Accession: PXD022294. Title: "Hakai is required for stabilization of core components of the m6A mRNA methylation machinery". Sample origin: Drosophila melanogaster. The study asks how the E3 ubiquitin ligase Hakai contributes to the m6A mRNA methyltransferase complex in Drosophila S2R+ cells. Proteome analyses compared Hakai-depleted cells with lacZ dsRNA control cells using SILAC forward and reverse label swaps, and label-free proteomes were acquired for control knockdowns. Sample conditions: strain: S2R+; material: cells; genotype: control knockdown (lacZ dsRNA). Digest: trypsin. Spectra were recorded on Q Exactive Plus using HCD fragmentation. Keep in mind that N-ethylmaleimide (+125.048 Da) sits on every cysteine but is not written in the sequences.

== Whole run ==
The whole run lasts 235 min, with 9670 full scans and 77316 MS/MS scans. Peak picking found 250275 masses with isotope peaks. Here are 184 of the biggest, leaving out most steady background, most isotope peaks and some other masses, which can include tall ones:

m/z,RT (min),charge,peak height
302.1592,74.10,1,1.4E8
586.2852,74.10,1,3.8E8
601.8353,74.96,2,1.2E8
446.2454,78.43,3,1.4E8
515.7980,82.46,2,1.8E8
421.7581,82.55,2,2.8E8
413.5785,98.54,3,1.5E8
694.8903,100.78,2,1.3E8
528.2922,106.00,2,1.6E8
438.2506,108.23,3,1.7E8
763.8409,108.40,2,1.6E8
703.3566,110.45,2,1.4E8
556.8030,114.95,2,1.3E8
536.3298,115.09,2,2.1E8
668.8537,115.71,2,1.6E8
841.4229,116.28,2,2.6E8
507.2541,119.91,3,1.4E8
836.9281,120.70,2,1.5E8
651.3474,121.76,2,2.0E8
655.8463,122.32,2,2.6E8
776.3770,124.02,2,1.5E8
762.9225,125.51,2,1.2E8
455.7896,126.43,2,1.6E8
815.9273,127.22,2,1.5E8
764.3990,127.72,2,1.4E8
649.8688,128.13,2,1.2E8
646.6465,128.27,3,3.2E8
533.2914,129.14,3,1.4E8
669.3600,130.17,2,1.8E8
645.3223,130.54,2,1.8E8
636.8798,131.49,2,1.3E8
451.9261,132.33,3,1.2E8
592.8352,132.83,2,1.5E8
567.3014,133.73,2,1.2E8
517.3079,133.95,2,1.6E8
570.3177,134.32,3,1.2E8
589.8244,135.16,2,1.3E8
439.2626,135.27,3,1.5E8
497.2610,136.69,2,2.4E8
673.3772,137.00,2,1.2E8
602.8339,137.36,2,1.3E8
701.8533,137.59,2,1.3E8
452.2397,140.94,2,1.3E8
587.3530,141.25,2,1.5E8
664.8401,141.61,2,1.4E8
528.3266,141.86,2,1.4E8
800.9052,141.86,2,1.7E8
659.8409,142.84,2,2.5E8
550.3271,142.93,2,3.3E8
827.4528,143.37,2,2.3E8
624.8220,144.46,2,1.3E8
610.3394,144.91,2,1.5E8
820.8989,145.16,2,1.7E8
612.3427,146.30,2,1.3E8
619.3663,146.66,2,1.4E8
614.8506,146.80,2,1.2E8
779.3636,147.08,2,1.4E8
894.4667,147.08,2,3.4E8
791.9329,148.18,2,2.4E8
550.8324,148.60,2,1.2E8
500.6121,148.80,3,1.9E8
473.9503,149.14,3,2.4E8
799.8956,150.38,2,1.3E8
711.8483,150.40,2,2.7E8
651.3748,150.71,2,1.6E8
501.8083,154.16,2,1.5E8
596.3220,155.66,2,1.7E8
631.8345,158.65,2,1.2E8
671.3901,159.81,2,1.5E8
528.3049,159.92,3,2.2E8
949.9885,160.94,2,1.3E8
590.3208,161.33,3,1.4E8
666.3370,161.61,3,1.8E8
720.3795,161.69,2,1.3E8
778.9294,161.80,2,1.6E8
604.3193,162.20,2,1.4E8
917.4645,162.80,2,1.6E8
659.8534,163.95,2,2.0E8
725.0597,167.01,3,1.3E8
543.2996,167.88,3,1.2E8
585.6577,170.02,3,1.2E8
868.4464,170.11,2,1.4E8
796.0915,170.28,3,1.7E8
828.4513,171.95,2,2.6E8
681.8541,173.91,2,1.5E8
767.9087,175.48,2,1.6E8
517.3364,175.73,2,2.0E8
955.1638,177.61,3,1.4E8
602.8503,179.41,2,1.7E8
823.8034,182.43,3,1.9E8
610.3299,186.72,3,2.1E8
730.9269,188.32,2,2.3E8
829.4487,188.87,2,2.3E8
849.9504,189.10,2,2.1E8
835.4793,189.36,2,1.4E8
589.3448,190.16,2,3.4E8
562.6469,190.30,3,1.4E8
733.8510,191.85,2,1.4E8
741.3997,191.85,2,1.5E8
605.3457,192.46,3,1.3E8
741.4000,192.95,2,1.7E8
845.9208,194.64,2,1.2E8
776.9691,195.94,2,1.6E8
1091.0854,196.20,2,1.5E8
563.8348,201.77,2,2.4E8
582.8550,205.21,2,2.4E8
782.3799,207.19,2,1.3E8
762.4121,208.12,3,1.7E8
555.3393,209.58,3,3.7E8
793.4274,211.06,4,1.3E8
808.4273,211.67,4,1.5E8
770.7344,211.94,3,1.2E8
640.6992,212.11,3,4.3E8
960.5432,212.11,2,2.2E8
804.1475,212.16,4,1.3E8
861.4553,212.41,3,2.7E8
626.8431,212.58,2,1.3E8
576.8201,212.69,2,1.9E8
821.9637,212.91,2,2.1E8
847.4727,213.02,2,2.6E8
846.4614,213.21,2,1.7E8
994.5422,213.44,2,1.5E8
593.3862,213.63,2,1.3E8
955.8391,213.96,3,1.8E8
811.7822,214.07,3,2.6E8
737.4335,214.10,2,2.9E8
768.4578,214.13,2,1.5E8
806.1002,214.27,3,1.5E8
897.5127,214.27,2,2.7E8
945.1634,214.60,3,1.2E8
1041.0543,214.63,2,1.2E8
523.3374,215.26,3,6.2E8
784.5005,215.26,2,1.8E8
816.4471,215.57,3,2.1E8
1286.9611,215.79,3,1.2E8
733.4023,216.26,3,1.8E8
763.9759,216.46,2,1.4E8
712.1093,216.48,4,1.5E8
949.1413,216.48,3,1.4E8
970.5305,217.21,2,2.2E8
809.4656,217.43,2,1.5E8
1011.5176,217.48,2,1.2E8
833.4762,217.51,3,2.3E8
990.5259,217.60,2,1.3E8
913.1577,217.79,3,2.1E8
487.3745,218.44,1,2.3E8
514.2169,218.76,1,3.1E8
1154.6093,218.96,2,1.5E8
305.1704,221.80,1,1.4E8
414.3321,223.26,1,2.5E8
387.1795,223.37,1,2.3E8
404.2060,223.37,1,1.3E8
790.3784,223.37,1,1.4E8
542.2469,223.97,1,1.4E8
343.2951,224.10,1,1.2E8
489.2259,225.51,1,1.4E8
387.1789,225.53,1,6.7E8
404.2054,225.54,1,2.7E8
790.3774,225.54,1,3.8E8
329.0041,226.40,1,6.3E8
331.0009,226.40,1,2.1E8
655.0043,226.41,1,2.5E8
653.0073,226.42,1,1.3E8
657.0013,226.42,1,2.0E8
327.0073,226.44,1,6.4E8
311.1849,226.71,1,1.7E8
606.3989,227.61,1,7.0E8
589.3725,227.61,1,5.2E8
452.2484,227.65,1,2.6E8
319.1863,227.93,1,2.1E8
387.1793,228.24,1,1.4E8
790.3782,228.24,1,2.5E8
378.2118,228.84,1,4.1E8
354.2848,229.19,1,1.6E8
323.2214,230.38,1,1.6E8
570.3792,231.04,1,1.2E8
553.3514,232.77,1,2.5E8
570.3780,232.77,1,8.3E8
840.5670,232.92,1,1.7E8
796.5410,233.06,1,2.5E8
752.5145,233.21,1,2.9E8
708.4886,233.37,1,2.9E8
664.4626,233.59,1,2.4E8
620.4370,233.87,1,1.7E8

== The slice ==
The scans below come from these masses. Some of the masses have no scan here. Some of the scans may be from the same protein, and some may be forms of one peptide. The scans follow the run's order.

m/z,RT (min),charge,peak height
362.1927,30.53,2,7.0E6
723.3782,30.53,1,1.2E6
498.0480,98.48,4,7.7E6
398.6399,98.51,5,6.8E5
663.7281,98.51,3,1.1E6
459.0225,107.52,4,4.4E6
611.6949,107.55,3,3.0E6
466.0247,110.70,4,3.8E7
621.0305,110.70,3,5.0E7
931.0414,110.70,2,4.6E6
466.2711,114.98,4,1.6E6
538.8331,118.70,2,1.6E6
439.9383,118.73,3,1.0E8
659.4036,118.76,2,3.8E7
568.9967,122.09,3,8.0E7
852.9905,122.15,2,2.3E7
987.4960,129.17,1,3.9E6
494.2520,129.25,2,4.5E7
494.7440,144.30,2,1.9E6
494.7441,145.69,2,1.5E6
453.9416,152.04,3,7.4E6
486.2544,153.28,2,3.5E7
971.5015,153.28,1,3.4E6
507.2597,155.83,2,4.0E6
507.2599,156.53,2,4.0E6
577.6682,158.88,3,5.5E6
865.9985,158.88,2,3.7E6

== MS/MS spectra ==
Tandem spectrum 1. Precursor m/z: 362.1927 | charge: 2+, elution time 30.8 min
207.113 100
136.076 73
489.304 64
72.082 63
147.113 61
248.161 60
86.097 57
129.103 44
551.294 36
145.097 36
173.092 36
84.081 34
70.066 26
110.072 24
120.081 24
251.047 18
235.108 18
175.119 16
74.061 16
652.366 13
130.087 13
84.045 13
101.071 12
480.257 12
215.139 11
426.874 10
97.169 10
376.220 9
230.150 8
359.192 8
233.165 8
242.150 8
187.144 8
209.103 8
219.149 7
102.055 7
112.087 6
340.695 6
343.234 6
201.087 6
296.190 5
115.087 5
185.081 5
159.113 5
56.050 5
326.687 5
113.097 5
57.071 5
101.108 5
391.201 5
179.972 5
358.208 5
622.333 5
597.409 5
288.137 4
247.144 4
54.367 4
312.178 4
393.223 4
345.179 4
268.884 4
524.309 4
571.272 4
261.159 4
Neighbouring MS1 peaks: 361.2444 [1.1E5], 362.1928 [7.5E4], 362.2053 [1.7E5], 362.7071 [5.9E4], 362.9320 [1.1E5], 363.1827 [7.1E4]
Rank 1: TAASFAR, probability 98%
Ion assignments: 551.294: y5 | 145.097: a2 | 173.092: b2 | 120.081: immonium F | 175.119: y1 | 74.061: a1 | 480.257: y4 | 112.087: immonium R-NH3 | 622.333: y6 | 393.223: y3

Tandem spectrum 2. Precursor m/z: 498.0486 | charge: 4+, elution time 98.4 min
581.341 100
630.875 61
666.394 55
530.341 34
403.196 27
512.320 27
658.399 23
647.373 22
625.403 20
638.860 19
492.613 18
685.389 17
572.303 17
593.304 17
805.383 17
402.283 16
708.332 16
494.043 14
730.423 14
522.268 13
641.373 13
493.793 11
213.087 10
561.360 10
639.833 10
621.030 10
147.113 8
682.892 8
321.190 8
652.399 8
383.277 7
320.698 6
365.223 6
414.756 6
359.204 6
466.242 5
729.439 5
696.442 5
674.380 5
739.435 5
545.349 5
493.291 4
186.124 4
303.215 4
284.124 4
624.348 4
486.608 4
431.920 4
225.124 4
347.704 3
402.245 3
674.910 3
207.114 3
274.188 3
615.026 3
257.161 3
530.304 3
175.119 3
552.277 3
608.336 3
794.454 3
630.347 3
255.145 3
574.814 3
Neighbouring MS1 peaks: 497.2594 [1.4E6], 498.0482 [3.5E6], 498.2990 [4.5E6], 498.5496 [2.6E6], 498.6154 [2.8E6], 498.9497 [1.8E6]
Rank 1: RLLELAPRPDVAQQVRK, probability 99%
Ion assignments: 581.341: b10^2 | 630.875: b11^2 | 666.394: b12^2 | 530.341: y4 | 512.320: b4 | 658.399: y5 | 647.373: y11^2 | 625.403: b5 | 638.860: y11-NH3^2 | 402.283: y3 | 494.043: p-NH3^4 iso1 | 730.423: b13^2 | 641.373: y5-NH3 | 493.793: p-NH3^4 | 213.087: PD internal | 147.113: y1 | 682.892: y12^2 | 321.190: y5-NH3^2 | 383.277: b3 | 365.223: y6^2 | 414.756: y7^2 | 466.242: PRPD internal | 729.439: y6 | 696.442: b6 | 674.380: y12-NH3^2 | 739.435: y13^2 | 493.291: y13^3 | 303.215: y2 | 431.920: y11^3 | 615.026: b16^3 | 257.161: y4-NH3^2 | 794.454: b14^2

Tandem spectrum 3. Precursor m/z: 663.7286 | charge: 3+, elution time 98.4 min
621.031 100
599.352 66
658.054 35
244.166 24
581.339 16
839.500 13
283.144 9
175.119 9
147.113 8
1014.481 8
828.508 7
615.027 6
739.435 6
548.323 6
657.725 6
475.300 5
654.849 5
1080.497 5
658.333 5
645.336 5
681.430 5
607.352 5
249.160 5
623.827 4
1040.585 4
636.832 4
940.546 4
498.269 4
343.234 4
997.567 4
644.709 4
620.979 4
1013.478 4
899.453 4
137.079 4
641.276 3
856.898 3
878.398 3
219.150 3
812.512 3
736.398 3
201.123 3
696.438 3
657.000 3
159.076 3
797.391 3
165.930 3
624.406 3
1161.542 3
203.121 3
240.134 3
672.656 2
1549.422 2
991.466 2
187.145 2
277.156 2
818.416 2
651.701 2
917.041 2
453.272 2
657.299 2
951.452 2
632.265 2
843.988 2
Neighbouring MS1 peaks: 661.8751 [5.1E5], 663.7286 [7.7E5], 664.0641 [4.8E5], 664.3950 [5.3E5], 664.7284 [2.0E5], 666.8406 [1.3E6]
The same neutral mass as scan 2, at another charge and at about the same time. Shared peaks include scan 2's b6, b10^2, y1 and y13^2.
Rank 1: RLLELAPRPDVAQQVRK, probability 90%
Ion assignments: 658.054: p-NH3^3 | 581.339: b10^2 | 147.113: y1 | 828.508: y7 | 739.435: y13^2 | 657.725: p-H2O^3 | 475.300: b8^2 | 1040.585: y9 | 696.438: b6 | 917.041: y16^2 | 843.988: b15^2

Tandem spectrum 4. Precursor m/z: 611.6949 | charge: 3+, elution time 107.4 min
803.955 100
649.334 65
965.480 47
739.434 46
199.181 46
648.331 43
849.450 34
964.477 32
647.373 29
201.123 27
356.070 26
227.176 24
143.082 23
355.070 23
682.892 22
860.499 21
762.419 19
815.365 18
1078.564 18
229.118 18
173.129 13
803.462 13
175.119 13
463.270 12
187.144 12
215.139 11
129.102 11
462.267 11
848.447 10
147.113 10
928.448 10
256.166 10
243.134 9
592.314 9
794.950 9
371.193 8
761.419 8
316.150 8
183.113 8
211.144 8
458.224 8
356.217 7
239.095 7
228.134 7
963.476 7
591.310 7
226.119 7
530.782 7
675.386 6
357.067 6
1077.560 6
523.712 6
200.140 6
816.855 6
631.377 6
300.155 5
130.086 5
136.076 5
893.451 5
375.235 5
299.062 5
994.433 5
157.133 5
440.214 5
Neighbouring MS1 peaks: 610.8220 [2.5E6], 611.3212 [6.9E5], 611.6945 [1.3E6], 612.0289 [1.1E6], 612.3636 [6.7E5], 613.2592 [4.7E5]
Relative to scan 2, this peptide measures about 156.10 Da lighter. Recurring here: scan 2's y1, y11^2, y12^2 and y13^2. Moved by the same mass: that scan's b3 to 227.176 (b2 here), b4 to 356.217 (b3 here).
Rank 1: LLELAPRPDVAQQVRK, probability 90%
Ion assignments: 803.955: y14^2 | 739.434: y13^2 | 199.181: a2 | 647.373: y11^2 | 227.176: b2 | 682.892: y12^2 | 860.499: y15^2 | 129.102: y1-H2O | 147.113: y1 | 794.950: y14-H2O^2 | 356.217: b3 | 130.086: y1-NH3

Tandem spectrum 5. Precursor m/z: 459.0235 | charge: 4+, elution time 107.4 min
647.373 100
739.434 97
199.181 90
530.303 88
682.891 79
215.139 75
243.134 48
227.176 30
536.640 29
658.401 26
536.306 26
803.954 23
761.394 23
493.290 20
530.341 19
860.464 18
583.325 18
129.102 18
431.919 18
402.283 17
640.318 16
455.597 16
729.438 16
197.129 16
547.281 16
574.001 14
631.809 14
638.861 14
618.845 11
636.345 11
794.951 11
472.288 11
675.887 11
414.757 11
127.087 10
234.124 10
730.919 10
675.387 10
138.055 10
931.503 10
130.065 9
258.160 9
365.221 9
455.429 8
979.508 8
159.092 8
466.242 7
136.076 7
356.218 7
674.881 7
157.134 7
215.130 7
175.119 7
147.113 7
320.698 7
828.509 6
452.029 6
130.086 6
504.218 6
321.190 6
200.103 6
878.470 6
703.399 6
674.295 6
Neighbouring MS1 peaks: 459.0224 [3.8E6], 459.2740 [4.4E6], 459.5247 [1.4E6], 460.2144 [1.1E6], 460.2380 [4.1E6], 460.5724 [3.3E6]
The same neutral mass as scan 4, in a different charge state and at about the same time. Recurring here: scan 4's b2, b3, y1, y11^2, y12^2, y13^2 and y14^2.
Rank 1: LLELAPRPDVAQQVRK, probability 99%
Ion assignments: 647.373: y11^2 | 739.434: y13^2 | 199.181: a2 | 682.891: y12^2 | 215.139: LE-CO internal | 243.134: LE internal | 227.176: b2 | 536.640: y14^3 iso1 | 658.401: y5 | 536.306: y14^3 | 803.954: y14^2 | 493.290: y13^3 | 530.341: y4 | 129.102: y1-H2O | 431.919: y11^3 | 402.283: y3 | 455.597: y12^3 | 729.438: y6 | 574.001: y15^3 | 638.861: y11-NH3^2 | 636.345: PRPDVA internal | 794.951: y14-H2O^2 | 414.757: y7^2 | 730.919: y13-NH3^2 | 365.221: y6^2 | 466.242: PRPD internal | 356.218: b3 | 147.113: y1 | 828.509: y7 | 130.086: y1-NH3 | 321.190: y5-NH3^2 | 200.103: AQ internal

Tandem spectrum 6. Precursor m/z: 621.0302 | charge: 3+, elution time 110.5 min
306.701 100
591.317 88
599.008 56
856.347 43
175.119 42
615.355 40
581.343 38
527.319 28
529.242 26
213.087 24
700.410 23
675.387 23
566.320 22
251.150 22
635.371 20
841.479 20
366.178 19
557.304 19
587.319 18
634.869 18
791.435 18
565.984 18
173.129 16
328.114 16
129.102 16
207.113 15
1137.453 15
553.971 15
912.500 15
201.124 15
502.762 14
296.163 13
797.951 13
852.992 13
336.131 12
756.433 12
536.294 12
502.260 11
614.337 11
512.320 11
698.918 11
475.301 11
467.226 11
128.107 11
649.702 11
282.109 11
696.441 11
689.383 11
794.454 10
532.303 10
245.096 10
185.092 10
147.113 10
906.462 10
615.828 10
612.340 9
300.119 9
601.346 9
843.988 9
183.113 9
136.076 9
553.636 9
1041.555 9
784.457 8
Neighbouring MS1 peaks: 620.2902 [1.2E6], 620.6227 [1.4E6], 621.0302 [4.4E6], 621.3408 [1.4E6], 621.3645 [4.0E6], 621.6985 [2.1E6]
Against scan 3, this peptide measures about 128.10 Da lighter. Shared peaks include scan 3's b6, b8^2, b10^2 and b15^2. Shifted by that mass, divided by the ion's charge: that scan's y7 to 700.410 (y6 here), y13^2 to 675.387 (y12^2 here), y16^2 to 852.992 (y15^2 here).
Rank 1: RLLELAPRPDVAQQVR, probability 99%
Ion assignments: 175.119: y1 | 615.355: p-NH3^3 | 581.343: b10^2 | 700.410: y6 | 675.387: y12^2 | 852.992: y15^2 | 512.320: b4 | 475.301: b8^2 | 696.441: b6 | 794.454: b14^2 | 601.346: y5 | 843.988: b15^2
Further peaks fit a co-eluting peptide: IHDYPDDPDSIPM[+15.9949]ISK, 3+, precursor 620.29. Ions: 147.113: y1 | 251.150: b2 | 366.178: b3 | 529.242: b4 | 591.317: y5 | 791.435: y7 | 856.347: b7 | 906.462: y8

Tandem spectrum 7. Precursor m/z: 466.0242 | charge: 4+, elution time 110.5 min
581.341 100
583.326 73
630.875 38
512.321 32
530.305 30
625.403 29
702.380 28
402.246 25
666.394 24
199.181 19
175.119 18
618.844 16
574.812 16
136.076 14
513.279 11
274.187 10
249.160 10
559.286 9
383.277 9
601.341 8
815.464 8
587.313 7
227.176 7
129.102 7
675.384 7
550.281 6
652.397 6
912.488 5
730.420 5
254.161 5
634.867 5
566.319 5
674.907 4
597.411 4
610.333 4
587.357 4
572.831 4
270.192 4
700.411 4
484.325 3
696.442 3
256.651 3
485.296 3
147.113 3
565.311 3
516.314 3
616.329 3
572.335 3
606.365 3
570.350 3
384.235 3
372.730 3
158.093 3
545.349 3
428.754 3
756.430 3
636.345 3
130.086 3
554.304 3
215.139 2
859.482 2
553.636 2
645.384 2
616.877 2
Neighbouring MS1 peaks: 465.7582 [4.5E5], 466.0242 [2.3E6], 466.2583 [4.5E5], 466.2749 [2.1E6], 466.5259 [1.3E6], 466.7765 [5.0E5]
Same neutral mass as scan 6, at another charge and at about the same time. Recurring here: scan 6's b4, b6, b10^2, y1, y5, y6 and y12^2.
Rank 1: RLLELAPRPDVAQQVR, probability 99%
Ion assignments: 581.341: b10^2 | 583.326: y10^2 | 630.875: b11^2 | 512.321: b4 | 530.305: y4 | 625.403: b5 | 402.246: y3 | 666.394: b12^2 | 199.181: LL-CO internal | 175.119: y1 | 618.844: y11^2 | 574.812: y10-NH3^2 | 513.279: y4-NH3 | 274.187: y2 | 383.277: b3 | 601.341: y5 | 227.176: LL internal | 675.384: y12^2 | 912.488: y8 | 730.420: b13^2 | 254.161: PR internal | 597.411: a5 | 610.333: y11-NH3^2 | 572.831: b10-NH3^2 | 270.192: b2 | 700.411: y6 | 484.325: a4 | 696.442: b6 | 565.311: PRPDV internal | 572.335: b10-H2O^2 | 384.235: y3-H2O | 158.093: y1-NH3 | 636.345: PRPDVA internal

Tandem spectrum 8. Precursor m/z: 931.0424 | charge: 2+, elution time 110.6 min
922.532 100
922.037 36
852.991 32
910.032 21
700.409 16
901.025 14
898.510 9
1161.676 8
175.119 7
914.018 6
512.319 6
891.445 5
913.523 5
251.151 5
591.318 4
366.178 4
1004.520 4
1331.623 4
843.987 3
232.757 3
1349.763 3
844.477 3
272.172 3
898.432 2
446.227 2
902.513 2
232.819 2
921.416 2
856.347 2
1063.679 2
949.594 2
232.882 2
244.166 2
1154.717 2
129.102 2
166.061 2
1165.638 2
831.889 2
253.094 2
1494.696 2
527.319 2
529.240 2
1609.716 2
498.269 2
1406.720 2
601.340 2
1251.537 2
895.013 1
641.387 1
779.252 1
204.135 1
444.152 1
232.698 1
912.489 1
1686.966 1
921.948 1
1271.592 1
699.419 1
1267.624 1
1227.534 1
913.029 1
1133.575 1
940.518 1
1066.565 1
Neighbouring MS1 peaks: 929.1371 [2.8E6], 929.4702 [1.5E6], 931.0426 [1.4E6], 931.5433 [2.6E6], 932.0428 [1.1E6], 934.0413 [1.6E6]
The same neutral mass as scan 6, in a different charge state and at about the same time. Shared peaks include that scan's b4, b15^2, y1, y5, y6 and y15^2.
Rank 1: RLLELAPRPDVAQQVR, probability 90%
Ion assignments: 922.532: p-NH3^2 | 922.037: p-H2O^2 | 852.991: y15^2 | 700.409: y6 | 1161.676: b10 | 175.119: y1 | 512.319: b4 | 843.987: b15^2 | 1349.763: y12 | 844.477: y15-NH3^2 | 949.594: b8 | 1165.638: y10 | 601.340: y5 | 912.489: y8 | 1686.966: b15
Further peaks fit a co-eluting peptide: IHDYPDDPDSIPM[+15.9949]ISK, 2+, precursor 929.93. Ions: 251.151: b2 | 366.178: b3 | 529.240: b4 | 591.318: y5 | 856.347: b7

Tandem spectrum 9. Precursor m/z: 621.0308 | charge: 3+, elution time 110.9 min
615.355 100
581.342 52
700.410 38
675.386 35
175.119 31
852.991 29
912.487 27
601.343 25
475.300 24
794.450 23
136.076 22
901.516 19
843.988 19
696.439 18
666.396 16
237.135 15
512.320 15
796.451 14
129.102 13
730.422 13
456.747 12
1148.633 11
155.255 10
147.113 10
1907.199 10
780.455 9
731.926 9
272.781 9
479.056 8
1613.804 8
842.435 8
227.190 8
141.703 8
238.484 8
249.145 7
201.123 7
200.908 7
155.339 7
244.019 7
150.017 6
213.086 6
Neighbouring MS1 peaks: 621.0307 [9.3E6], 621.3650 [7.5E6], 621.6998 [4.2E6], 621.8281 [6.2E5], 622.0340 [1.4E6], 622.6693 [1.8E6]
Same neutral mass as scan 8, in a different charge state and at about the same time. Recurring here: scan 8's b4, b15^2, y1, y5, y6, y8 and y15^2.
Rank 1: RLLELAPRPDVAQQVR, probability 99%
Ion assignments: 615.355: p-NH3^3 | 581.342: b10^2 | 700.410: y6 | 675.386: y12^2 | 175.119: y1 | 852.991: y15^2 | 912.487: y8 | 601.343: y5 | 475.300: b8^2 | 794.450: b14^2 | 843.988: b15^2 | 696.439: b6 | 666.396: b12^2 | 512.320: b4 | 796.451: y14^2 | 730.422: b13^2 | 456.747: y8^2 | 213.086: PD internal

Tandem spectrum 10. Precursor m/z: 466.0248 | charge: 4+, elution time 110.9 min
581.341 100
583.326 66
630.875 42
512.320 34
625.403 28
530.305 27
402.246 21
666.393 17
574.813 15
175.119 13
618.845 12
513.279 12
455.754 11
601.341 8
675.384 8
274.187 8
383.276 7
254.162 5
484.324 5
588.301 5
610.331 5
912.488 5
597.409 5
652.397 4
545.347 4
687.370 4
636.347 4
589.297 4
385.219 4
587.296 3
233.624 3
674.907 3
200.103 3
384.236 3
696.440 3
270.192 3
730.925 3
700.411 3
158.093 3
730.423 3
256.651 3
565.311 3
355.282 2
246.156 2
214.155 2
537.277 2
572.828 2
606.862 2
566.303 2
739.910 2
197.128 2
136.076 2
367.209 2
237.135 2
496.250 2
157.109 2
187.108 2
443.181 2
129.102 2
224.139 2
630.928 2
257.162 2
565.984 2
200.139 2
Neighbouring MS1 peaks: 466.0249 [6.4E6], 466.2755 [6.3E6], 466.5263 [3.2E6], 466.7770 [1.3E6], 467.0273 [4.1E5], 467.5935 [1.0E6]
The same neutral mass as scan 8, at another charge and at about the same time. Shared peaks include that scan's b4, y1, y5, y6 and y8.
Rank 1: RLLELAPRPDVAQQVR, probability 99%
Ion assignments: 581.341: b10^2 | 583.326: y10^2 | 630.875: b11^2 | 512.320: b4 | 625.403: b5 | 530.305: y4 | 402.246: y3 | 666.393: b12^2 | 574.813: y10-NH3^2 | 175.119: y1 | 618.845: y11^2 | 513.279: y4-NH3 | 601.341: y5 | 675.384: y12^2 | 274.187: y2 | 383.276: b3 | 254.162: PR internal | 484.324: a4 | 610.331: y11-NH3^2 | 912.488: y8 | 597.409: a5 | 636.347: PRPDVA internal | 385.219: y3-NH3 | 200.103: AQ internal | 384.236: y3-H2O | 696.440: b6 | 270.192: b2 | 730.925: b13^2 iso1 | 700.411: y6 | 158.093: y1-NH3 | 730.423: b13^2 | 565.311: PRPDV internal | 355.282: a3 | 572.828: b10-NH3^2 | 739.910: y13^2 | 157.109: y1-H2O | 257.162: y2-NH3

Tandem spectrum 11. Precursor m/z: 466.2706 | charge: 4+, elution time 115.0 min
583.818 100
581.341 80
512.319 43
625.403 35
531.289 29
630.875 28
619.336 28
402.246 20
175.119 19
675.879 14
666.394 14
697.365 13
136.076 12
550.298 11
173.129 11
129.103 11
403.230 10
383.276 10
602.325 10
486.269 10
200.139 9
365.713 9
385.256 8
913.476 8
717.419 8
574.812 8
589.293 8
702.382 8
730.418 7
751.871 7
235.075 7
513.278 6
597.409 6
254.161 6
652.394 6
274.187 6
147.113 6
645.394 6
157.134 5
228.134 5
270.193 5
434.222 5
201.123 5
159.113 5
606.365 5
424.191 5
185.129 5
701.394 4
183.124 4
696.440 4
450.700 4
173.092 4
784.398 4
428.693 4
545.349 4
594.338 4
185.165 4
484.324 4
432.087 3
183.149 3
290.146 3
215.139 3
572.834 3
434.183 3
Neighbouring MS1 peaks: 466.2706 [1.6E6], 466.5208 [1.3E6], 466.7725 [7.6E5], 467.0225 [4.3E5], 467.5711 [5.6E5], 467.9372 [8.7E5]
Relative to scan 9, this peptide measures about 0.98 Da heavier. Shared peaks include that scan's b4, b6, b10^2, b12^2, b13^2 and y1. Shifted by that mass, divided by the ion's charge: that scan's y5 to 602.325, y6 to 701.394, y8 to 913.476, y12^2 to 675.879.
Rank 1: RLLELAPRPDVAQQ[+0.9840]VR, probability 60%; or RLLELAPRPDVAQ[+0.9840]QVR, probability 40%
Too few site-determining ions to place the modification firmly.
Ion assignments, taking the likeliest candidate: 583.818: y10^2 | 581.341: b10^2 | 512.319: b4 | 625.403: b5 | 531.289: y4 | 630.875: b11^2 | 619.336: y11^2 | 175.119: y1 | 675.879: y12^2 | 666.394: b12^2 | 403.230: y3 | 383.276: b3 | 602.325: y5 | 913.476: y8 | 574.812: y10-H2O^2 | 730.418: b13^2 | 513.278: y4-H2O | 597.409: a5 | 254.161: PR internal | 274.187: y2 | 157.134: LA-CO internal | 270.193: b2 | 185.129: LA internal | 701.394: y6 | 696.440: b6 | 484.324: a4

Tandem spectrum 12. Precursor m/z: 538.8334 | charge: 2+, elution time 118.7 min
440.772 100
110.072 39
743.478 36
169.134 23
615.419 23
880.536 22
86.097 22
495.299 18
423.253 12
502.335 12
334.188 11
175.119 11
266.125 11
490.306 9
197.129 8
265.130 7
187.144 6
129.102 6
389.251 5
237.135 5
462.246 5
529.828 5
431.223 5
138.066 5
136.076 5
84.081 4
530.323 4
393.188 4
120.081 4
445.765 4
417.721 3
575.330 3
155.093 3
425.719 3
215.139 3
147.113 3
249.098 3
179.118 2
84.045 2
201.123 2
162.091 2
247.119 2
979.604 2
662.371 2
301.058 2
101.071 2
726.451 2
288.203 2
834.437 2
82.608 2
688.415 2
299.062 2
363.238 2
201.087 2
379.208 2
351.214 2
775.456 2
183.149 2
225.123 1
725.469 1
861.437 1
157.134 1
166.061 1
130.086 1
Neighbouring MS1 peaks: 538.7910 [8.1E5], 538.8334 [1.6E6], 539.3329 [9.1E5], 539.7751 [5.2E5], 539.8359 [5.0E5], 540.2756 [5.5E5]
Rank 1: PVHQILTLR, probability 99%
Ion assignments: 440.772: y7^2 | 110.072: immonium H | 743.478: y6 | 169.134: a2 | 615.419: y5 | 880.536: y7 | 86.097: immonium L/I | 502.335: y4 | 334.188: b3 | 175.119: y1 | 266.125: HQ internal | 490.306: y8^2 | 197.129: b2 | 187.144: LT-CO internal | 389.251: y3 | 237.135: VH internal | 462.246: b4 | 529.828: p-H2O^2 | 530.323: p-NH3^2 | 575.330: b5 | 215.139: LT internal | 179.118: b2-H2O | 84.045: immonium Q-NH3 | 979.604: y8 | 101.071: immonium Q | 726.451: y6-NH3 | 288.203: y2 | 688.415: b6 | 363.238: y6-H2O^2 | 379.208: HQI internal | 725.469: y6-H2O

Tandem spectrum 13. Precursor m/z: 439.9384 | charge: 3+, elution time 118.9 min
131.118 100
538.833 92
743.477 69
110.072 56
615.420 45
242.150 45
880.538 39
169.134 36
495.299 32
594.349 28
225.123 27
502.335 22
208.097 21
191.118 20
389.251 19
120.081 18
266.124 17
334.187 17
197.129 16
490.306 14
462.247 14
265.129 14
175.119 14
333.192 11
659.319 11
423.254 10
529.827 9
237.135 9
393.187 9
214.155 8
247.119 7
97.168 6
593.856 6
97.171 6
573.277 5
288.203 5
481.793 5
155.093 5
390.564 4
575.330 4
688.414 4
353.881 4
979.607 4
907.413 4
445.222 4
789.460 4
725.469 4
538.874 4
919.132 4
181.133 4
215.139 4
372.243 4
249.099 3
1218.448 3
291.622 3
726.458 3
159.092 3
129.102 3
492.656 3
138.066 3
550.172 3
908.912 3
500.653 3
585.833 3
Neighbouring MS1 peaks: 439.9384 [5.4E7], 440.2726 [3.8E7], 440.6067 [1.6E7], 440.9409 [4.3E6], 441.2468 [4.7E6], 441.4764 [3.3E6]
Compared with scan 12, the neutral mass is about 241.14 Da heavier. The two peak together, so the shorter may have broken off the longer in the ion source. The peaks in common include scan 12's y2, y3, y4, y5, y6, y7, y8 and y8^2. Shifted by that mass: that scan's b3 to 575.330 (b5 here).
Rank 1: LQPVHQILTLR, probability 99%
Ion assignments: 538.833: y9^2 | 743.477: y6 | 110.072: immonium H | 615.420: y5 | 242.150: b2 | 880.538: y7 | 169.134: PV-CO internal | 594.349: y10-NH3^2 | 225.123: b2-NH3 | 502.335: y4 | 389.251: y3 | 266.124: HQ internal | 334.187: PVH internal | 197.129: PV internal | 490.306: y8^2 | 462.247: QPVH internal | 175.119: y1 | 529.827: y9-H2O^2 | 237.135: VH internal | 214.155: a2 | 593.856: y10-H2O^2 | 288.203: y2 | 481.793: y8-NH3^2 | 575.330: b5 | 688.414: PVHQIL internal | 979.607: y8 | 725.469: y6-H2O | 215.139: LT internal | 372.243: y6^2 | 726.458: y6-NH3

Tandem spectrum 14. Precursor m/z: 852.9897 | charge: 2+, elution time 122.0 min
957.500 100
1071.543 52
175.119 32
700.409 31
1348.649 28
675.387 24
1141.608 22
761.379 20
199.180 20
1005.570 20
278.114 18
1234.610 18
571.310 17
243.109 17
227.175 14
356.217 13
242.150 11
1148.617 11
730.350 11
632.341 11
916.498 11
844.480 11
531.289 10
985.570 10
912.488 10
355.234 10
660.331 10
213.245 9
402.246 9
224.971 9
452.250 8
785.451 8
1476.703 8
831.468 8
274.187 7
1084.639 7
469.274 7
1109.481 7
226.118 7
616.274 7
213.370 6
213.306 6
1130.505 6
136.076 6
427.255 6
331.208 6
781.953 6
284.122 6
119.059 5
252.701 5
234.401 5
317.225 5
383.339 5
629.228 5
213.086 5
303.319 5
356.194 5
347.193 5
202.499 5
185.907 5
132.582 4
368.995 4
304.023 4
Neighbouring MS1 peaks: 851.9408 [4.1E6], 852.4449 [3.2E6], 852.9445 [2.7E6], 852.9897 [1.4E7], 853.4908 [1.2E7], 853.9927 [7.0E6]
Against scan 4, the neutral mass is about 128.10 Da lighter. Recurring here: that scan's b2 and b3. Moved by the same mass, divided by the ion's charge: scan 4's y13^2 to 675.387 (y12^2 here).
Rank 1: LLELAPRPDVAQQVR, probability 99%
Ion assignments: 175.119: y1 | 700.409: y6 | 675.387: y12^2 | 199.180: a2 | 1005.570: b9 | 227.175: b2 | 356.217: b3 | 1148.617: y10-NH3 | 844.480: p-NH3^2 | 912.488: y8 | 402.246: y3 | 274.187: y2 | 427.255: LELA internal | 356.194: QQV internal
Further peaks fit a co-eluting peptide: LLQNYNPVTEEAGVR, 2+, precursor 851.94. Ions: 331.208: y3 | 355.234: b3 | 469.274: b4 | 531.289: y5 | 632.341: b5 | 660.331: y6 | 761.379: y7 | 957.500: y9 | 1071.543: y10 | 1234.610: y11 | 1348.649: y12 | 1476.703: y13

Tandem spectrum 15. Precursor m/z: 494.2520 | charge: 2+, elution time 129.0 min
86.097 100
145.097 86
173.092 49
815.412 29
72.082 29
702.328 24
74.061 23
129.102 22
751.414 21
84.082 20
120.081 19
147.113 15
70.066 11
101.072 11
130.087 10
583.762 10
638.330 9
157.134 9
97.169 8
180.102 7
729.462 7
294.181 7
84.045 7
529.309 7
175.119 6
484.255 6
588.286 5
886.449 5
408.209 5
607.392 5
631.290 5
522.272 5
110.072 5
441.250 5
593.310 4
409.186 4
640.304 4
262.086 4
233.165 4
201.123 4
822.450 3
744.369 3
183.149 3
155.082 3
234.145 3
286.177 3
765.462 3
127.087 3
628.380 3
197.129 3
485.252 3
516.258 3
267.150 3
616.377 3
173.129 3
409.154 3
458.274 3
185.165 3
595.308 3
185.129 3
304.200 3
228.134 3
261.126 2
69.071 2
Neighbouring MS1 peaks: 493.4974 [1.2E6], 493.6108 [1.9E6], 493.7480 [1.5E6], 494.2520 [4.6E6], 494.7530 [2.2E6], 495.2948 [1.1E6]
Rank 1: TALNM[+15.9949]FFK, probability 99%
Ion assignments: 86.097: immonium L/I | 145.097: a2 | 173.092: b2 | 815.412: y6 | 702.328: y5 | 74.061: a1 | 129.102: y1-H2O | 751.414: y6-CH4SO | 84.082: immonium K-NH3 | 120.081: immonium F | 147.113: y1 | 130.087: y1-NH3 | 638.330: y5-CH4SO | 157.134: AL-CO internal | 294.181: y2 | 588.286: y4 | 886.449: y7 | 408.209: y6^2 | 441.250: y3 | 262.086: NM[+15.9949] internal | 822.450: y7-CH4SO | 155.082: b2-H2O | 286.177: b3 | 485.252: p-H2O^2 | 409.154: NM[+15.9949]F internal | 185.129: AL internal | 228.134: LN internal

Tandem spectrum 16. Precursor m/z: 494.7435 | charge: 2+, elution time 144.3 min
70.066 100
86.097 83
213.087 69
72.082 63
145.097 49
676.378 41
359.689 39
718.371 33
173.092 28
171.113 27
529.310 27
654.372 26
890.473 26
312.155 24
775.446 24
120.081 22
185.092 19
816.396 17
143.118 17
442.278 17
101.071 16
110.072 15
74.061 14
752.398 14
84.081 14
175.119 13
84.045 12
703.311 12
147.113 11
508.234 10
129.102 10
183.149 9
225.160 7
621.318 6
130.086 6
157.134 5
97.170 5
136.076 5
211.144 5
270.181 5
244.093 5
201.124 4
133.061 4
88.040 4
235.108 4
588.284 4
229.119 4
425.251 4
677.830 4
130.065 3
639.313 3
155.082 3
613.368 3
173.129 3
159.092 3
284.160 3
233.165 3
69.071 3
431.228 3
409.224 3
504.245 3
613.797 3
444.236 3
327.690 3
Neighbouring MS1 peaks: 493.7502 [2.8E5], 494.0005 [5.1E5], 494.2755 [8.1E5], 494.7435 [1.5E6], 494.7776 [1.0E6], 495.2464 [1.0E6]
Against scan 15, this peptide measures about 0.98 Da heavier. The peaks in common include scan 15's b2, y1 and y4. Moved by the same mass: that scan's y5 to 703.311, y6 to 816.396.
Rank 1: TALN[+0.9840]M[+15.9949]FFK, probability 65%
Ion assignments: 86.097: immonium L/I | 145.097: a2 | 173.092: b2 | 120.081: immonium F | 816.396: y6 | 74.061: a1 | 752.398: y6-CH4SO | 84.081: immonium K-NH3 | 703.311: y5 | 147.113: y1 | 129.102: y1-H2O | 130.086: y1-NH3 | 588.284: y4 | 639.313: y5-CH4SO | 155.082: b2-H2O

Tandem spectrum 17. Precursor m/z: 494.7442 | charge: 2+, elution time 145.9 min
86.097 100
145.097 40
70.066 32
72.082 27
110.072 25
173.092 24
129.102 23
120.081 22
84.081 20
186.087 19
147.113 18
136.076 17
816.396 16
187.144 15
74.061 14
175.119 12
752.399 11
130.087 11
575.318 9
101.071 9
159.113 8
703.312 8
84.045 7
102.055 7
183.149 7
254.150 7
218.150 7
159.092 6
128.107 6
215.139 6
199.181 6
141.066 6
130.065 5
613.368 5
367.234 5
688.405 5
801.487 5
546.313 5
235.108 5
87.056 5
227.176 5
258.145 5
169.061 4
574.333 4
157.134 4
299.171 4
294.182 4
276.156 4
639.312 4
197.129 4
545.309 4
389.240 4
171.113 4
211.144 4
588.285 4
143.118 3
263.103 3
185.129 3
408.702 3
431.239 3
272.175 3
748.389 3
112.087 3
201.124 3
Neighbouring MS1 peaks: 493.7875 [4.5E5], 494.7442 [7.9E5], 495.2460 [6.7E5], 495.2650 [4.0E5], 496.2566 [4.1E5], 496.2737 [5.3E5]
Compared with scan 15, the neutral mass is about 0.98 Da heavier. Shared peaks include scan 15's b2, y1, y2 and y4. Moved by the same mass, divided by the ion's charge: scan 15's y5 to 703.312, y6 to 816.396, y6^2 to 408.702.
Rank 1: TALN[+0.9840]M[+15.9949]FFK, probability 99%
Ion assignments: 86.097: immonium L/I | 145.097: a2 | 173.092: b2 | 129.102: y1-H2O | 120.081: immonium F | 84.081: immonium K-NH3 | 147.113: y1 | 816.396: y6 | 74.061: a1 | 752.399: y6-CH4SO | 130.087: y1-NH3 | 703.312: y5 | 294.182: y2 | 639.312: y5-CH4SO | 588.285: y4 | 408.702: y6^2

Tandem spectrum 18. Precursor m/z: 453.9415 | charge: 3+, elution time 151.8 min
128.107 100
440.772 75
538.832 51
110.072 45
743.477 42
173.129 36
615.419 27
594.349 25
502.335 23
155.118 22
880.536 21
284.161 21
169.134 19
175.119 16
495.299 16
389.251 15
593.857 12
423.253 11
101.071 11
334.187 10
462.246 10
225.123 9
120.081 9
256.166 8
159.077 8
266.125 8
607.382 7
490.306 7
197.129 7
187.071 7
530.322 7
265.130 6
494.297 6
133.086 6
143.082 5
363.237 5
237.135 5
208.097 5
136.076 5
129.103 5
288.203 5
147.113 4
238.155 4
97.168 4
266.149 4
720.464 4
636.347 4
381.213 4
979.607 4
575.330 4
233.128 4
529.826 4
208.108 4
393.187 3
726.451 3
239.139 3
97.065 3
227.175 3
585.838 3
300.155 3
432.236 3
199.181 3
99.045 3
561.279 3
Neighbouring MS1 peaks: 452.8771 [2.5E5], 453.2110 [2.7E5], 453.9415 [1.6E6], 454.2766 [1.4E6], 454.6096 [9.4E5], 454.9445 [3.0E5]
Compared with scan 13, the neutral mass is about 42.01 Da heavier. Recurring here: that scan's y3, y4, y5, y6, y7, y8, y8^2 and y9^2. Shifted by that mass: that scan's b2 to 284.161.
Rank 1: [+42.0106]-LQPVHQILTLR, probability 80%
Ion assignments: 128.107: a1 | 440.772: y7^2 | 538.832: y9^2 | 110.072: immonium H | 743.477: y6 | 615.419: y5 | 594.349: y10-NH3^2 | 502.335: y4 | 880.536: y7 | 284.161: b2 | 169.134: PV-CO internal | 175.119: y1 | 389.251: y3 | 593.857: y10-H2O^2 | 101.071: immonium Q | 334.187: PVH internal | 462.246: QPVH internal | 256.166: a2 | 266.125: HQ internal | 490.306: y8^2 | 197.129: PV internal | 530.322: y9-NH3^2 | 363.237: y6-H2O^2 | 237.135: VH internal | 288.203: y2 | 266.149: b2-H2O | 381.213: b3 | 979.607: y8 | 575.330: PVHQI internal | 529.826: y9-H2O^2 | 726.451: y6-NH3 | 227.175: IL internal | 199.181: IL-CO internal

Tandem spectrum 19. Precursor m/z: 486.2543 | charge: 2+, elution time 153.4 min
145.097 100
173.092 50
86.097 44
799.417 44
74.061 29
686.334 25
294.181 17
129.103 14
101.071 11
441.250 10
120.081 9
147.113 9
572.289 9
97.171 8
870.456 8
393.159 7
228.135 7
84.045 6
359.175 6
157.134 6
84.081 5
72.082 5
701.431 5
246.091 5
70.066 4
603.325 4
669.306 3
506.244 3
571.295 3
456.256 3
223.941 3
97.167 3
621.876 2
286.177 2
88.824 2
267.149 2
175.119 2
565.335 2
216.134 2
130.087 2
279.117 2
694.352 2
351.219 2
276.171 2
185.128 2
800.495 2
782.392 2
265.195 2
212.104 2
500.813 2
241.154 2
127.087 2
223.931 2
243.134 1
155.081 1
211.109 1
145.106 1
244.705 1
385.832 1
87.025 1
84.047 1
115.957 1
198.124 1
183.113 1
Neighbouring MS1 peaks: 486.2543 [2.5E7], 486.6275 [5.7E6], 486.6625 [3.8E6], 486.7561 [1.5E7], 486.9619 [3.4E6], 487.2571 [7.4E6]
Against scan 15, this peptide measures about 16.00 Da lighter. Recurring here: that scan's b2, b3, y1, y2 and y3. Moved by the same mass: that scan's y4 to 572.289, y5 to 686.334, y6 to 799.417, y7 to 870.456.
Rank 1: TALNMFFK, probability 99%
Ion assignments: 145.097: a2 | 173.092: b2 | 86.097: immonium L/I | 799.417: y6 | 74.061: a1 | 686.334: y5 | 294.181: y2 | 129.103: y1-H2O | 441.250: y3 | 120.081: immonium F | 147.113: y1 | 572.289: y4 | 870.456: y7 | 393.159: NMF internal | 228.135: LN internal | 359.175: LNM internal | 157.134: AL-CO internal | 84.081: immonium K-NH3 | 246.091: NM internal | 669.306: y5-NH3 | 506.244: LNMF internal | 286.177: b3 | 130.087: y1-NH3 | 279.117: MF internal | 276.171: y2-H2O | 185.128: AL internal | 782.392: y6-NH3 | 155.081: b2-H2O

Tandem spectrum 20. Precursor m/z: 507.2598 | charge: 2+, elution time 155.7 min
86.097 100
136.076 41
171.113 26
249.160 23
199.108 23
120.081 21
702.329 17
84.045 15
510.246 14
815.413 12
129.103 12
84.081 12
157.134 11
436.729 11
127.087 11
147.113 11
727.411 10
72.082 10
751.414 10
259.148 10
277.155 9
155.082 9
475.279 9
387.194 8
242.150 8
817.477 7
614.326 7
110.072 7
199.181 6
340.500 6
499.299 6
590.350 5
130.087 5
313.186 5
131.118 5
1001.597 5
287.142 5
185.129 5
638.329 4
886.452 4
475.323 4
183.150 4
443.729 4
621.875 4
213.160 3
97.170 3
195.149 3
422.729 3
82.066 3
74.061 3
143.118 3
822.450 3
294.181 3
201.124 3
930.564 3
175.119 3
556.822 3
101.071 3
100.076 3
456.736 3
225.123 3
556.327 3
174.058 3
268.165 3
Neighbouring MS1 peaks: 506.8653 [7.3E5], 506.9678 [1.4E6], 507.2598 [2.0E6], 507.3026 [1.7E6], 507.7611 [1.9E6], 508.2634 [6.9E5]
Relative to scan 15, this peptide measures about 26.02 Da heavier. The peaks in common include that scan's y1, y2, y5, y6 and y7. Moved by the same mass: that scan's b2 to 199.108.
Rank 1: [+26.0157]-TALNM[+15.9949]FFK, probability 80%
Ion assignments: 86.097: immonium L/I | 171.113: a2 | 199.108: b2 | 120.081: immonium F | 702.329: y5 | 815.413: y6 | 129.103: y1-H2O | 84.081: immonium K-NH3 | 147.113: y1 | 751.414: y6-CH4SO | 277.155: y2-NH3 | 130.087: y1-NH3 | 638.329: y5-CH4SO | 886.452: y7 | 443.729: y7^2 | 74.061: immonium T | 822.450: y7-CH4SO | 294.181: y2 | 100.076: a1

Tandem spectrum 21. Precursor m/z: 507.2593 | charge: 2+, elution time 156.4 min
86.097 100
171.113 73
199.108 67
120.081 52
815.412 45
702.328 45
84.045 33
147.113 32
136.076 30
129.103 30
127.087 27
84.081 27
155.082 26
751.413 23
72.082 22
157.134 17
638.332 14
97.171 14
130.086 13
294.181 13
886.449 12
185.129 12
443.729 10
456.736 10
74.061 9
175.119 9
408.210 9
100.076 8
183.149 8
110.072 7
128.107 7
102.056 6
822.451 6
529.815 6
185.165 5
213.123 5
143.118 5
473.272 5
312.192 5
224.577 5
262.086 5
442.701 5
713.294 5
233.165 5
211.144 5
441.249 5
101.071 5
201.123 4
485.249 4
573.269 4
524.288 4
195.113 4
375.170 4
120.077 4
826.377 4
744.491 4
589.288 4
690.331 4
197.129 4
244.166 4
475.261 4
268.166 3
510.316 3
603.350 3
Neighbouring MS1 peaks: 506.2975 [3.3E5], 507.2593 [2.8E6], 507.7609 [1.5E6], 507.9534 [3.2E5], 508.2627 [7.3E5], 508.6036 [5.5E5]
Relative to scan 15, this peptide measures about 26.01 Da heavier. The peaks in common include that scan's y1, y2, y3, y5, y6, y6^2 and y7. Shifted by that mass: that scan's b2 to 199.108, b3 to 312.192.
Rank 1: [+26.0157]-TALNM[+15.9949]FFK, probability 75%
Ion assignments: 86.097: immonium L/I | 171.113: a2 | 199.108: b2 | 120.081: immonium F | 815.412: y6 | 702.328: y5 | 147.113: y1 | 129.103: y1-H2O | 84.081: immonium K-NH3 | 751.413: y6-CH4SO | 157.134: AL-CO internal | 638.332: y5-CH4SO | 130.086: y1-NH3 | 294.181: y2 | 886.449: y7 | 185.129: AL internal | 443.729: y7^2 | 74.061: immonium T | 408.210: y6^2 | 100.076: a1 | 822.451: y7-CH4SO | 312.192: b3 | 262.086: NM[+15.9949] internal | 441.249: y3 | 573.269: b5 | 524.288: y4-CH4SO | 375.170: LNM[+15.9949] internal | 475.261: p-CH4SO^2

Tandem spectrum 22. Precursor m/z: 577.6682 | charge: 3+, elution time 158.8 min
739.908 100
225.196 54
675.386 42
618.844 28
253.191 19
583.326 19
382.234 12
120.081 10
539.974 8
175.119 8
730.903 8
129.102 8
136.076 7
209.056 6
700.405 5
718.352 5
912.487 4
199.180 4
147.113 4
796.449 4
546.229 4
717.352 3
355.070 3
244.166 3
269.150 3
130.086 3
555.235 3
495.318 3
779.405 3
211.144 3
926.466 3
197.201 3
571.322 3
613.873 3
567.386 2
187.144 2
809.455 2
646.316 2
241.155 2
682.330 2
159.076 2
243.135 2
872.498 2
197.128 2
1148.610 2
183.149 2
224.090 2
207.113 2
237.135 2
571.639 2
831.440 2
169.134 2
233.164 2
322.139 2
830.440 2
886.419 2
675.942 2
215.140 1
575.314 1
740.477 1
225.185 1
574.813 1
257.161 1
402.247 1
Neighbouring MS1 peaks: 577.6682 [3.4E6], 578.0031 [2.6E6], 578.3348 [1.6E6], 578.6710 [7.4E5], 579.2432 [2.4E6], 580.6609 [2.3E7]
Against scan 14, this peptide measures about 26.02 Da heavier. Recurring here: that scan's y1, y3, y6, y8 and y12^2. Shifted by that mass: scan 14's b2 to 253.191, b3 to 382.234.
Rank 1: [+26.0157]-LLELAPRPDVAQQVR, probability 80%
Ion assignments: 739.908: y13^2 | 225.196: a2 | 675.386: y12^2 | 618.844: y11^2 | 253.191: b2 | 583.326: y10^2 | 382.234: b3 | 175.119: y1 | 730.903: y13-H2O^2 | 700.405: y6 | 912.487: y8 | 796.449: y14^2 | 495.318: b4 | 243.135: LE internal | 1148.610: y10-NH3 | 215.140: LE-CO internal | 575.314: y10-NH3^2 iso1 | 574.813: y10-NH3^2 | 257.161: y2-NH3 | 402.247: y3

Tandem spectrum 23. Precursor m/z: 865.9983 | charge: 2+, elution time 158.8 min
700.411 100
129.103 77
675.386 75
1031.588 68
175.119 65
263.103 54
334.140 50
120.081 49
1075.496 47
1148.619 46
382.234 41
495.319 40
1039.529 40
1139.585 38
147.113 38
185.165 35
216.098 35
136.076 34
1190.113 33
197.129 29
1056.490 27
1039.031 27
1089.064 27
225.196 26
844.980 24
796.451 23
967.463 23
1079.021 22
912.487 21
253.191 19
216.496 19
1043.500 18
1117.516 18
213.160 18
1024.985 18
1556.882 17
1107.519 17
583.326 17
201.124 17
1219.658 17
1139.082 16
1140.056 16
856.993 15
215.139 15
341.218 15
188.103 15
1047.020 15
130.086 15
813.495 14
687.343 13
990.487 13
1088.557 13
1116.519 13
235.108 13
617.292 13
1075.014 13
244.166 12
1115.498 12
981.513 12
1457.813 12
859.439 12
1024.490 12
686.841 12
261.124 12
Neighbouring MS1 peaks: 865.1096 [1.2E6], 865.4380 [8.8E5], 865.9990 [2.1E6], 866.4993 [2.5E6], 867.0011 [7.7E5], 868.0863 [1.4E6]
Compared with scan 14, this peptide measures about 26.02 Da heavier. The peaks in common include scan 14's y1, y6, y8 and y12^2. Shifted by that mass: scan 14's b2 to 253.191, b3 to 382.234, b9 to 1031.588.
Rank 1: [+26.0157]-LLELAPRPDVAQQVR, probability 80%
Ion assignments: 700.411: y6 | 675.386: y12^2 | 1031.588: b9 | 175.119: y1 | 1148.619: y10-NH3 | 382.234: b3 | 495.319: b4 | 225.196: a2 | 796.451: y14^2 | 912.487: y8 | 253.191: b2 | 1556.882: b14 | 583.326: y10^2 | 1219.658: y11-NH3 | 856.993: p-H2O^2 | 1457.813: b13

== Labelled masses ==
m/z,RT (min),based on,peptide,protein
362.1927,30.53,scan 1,TAASFAR,alphaCOP
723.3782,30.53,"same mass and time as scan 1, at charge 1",TAASFAR,alphaCOP
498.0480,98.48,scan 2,RLLELAPRPDVAQQVRK,alphaCOP
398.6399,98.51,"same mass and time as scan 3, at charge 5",RLLELAPRPDVAQQVRK,alphaCOP
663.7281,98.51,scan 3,RLLELAPRPDVAQQVRK,alphaCOP
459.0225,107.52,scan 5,LLELAPRPDVAQQVRK,alphaCOP
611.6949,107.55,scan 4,LLELAPRPDVAQQVRK,alphaCOP
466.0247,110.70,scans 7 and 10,RLLELAPRPDVAQQVR,alphaCOP
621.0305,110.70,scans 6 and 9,RLLELAPRPDVAQQVR,alphaCOP
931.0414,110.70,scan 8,RLLELAPRPDVAQQVR,alphaCOP
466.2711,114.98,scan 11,RLLELAPRPDVAQQ[+0.9840]VR (site uncertain),alphaCOP
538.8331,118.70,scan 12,PVHQILTLR,alphaCOP
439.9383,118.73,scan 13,LQPVHQILTLR,alphaCOP
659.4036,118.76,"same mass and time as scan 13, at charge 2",LQPVHQILTLR,alphaCOP
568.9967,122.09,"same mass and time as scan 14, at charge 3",LLELAPRPDVAQQVR,alphaCOP
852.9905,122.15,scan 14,LLELAPRPDVAQQVR,alphaCOP
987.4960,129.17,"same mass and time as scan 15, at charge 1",TALNM[+15.9949]FFK,alphaCOP
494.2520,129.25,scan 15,TALNM[+15.9949]FFK,alphaCOP
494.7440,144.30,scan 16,TALN[+0.9840]M[+15.9949]FFK (uncertain),"alphaCOP, if the peptide is right"
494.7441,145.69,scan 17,TALN[+0.9840]M[+15.9949]FFK,alphaCOP
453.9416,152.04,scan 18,[+42.0106]-LQPVHQILTLR (uncertain),"alphaCOP, if the peptide is right"
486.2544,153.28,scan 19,TALNMFFK,alphaCOP
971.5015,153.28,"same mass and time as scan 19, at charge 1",TALNMFFK,alphaCOP
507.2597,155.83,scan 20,[+26.0157]-TALNM[+15.9949]FFK (uncertain),"alphaCOP, if the peptide is right"
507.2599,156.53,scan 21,[+26.0157]-TALNM[+15.9949]FFK (uncertain),"alphaCOP, if the peptide is right"
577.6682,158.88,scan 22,[+26.0157]-LLELAPRPDVAQQVR (uncertain),"alphaCOP, if the peptide is right"
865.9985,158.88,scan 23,[+26.0157]-LLELAPRPDVAQQVR (uncertain),"alphaCOP, if the peptide is right"

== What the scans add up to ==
- Scans 1, 2, 3, 4, 5, 6, 7, 8, 9, 10, 11, 12, 13, 14, 15, 17 and 19: 8 peptides of Coatomer subunit alpha (alphaCOP, Q9W0B8). These scans cover residues 1106-1124 and 1130-1153 of its 1234 residues. Scans 16, 18, 20, 21, 22 and 23 may belong here too.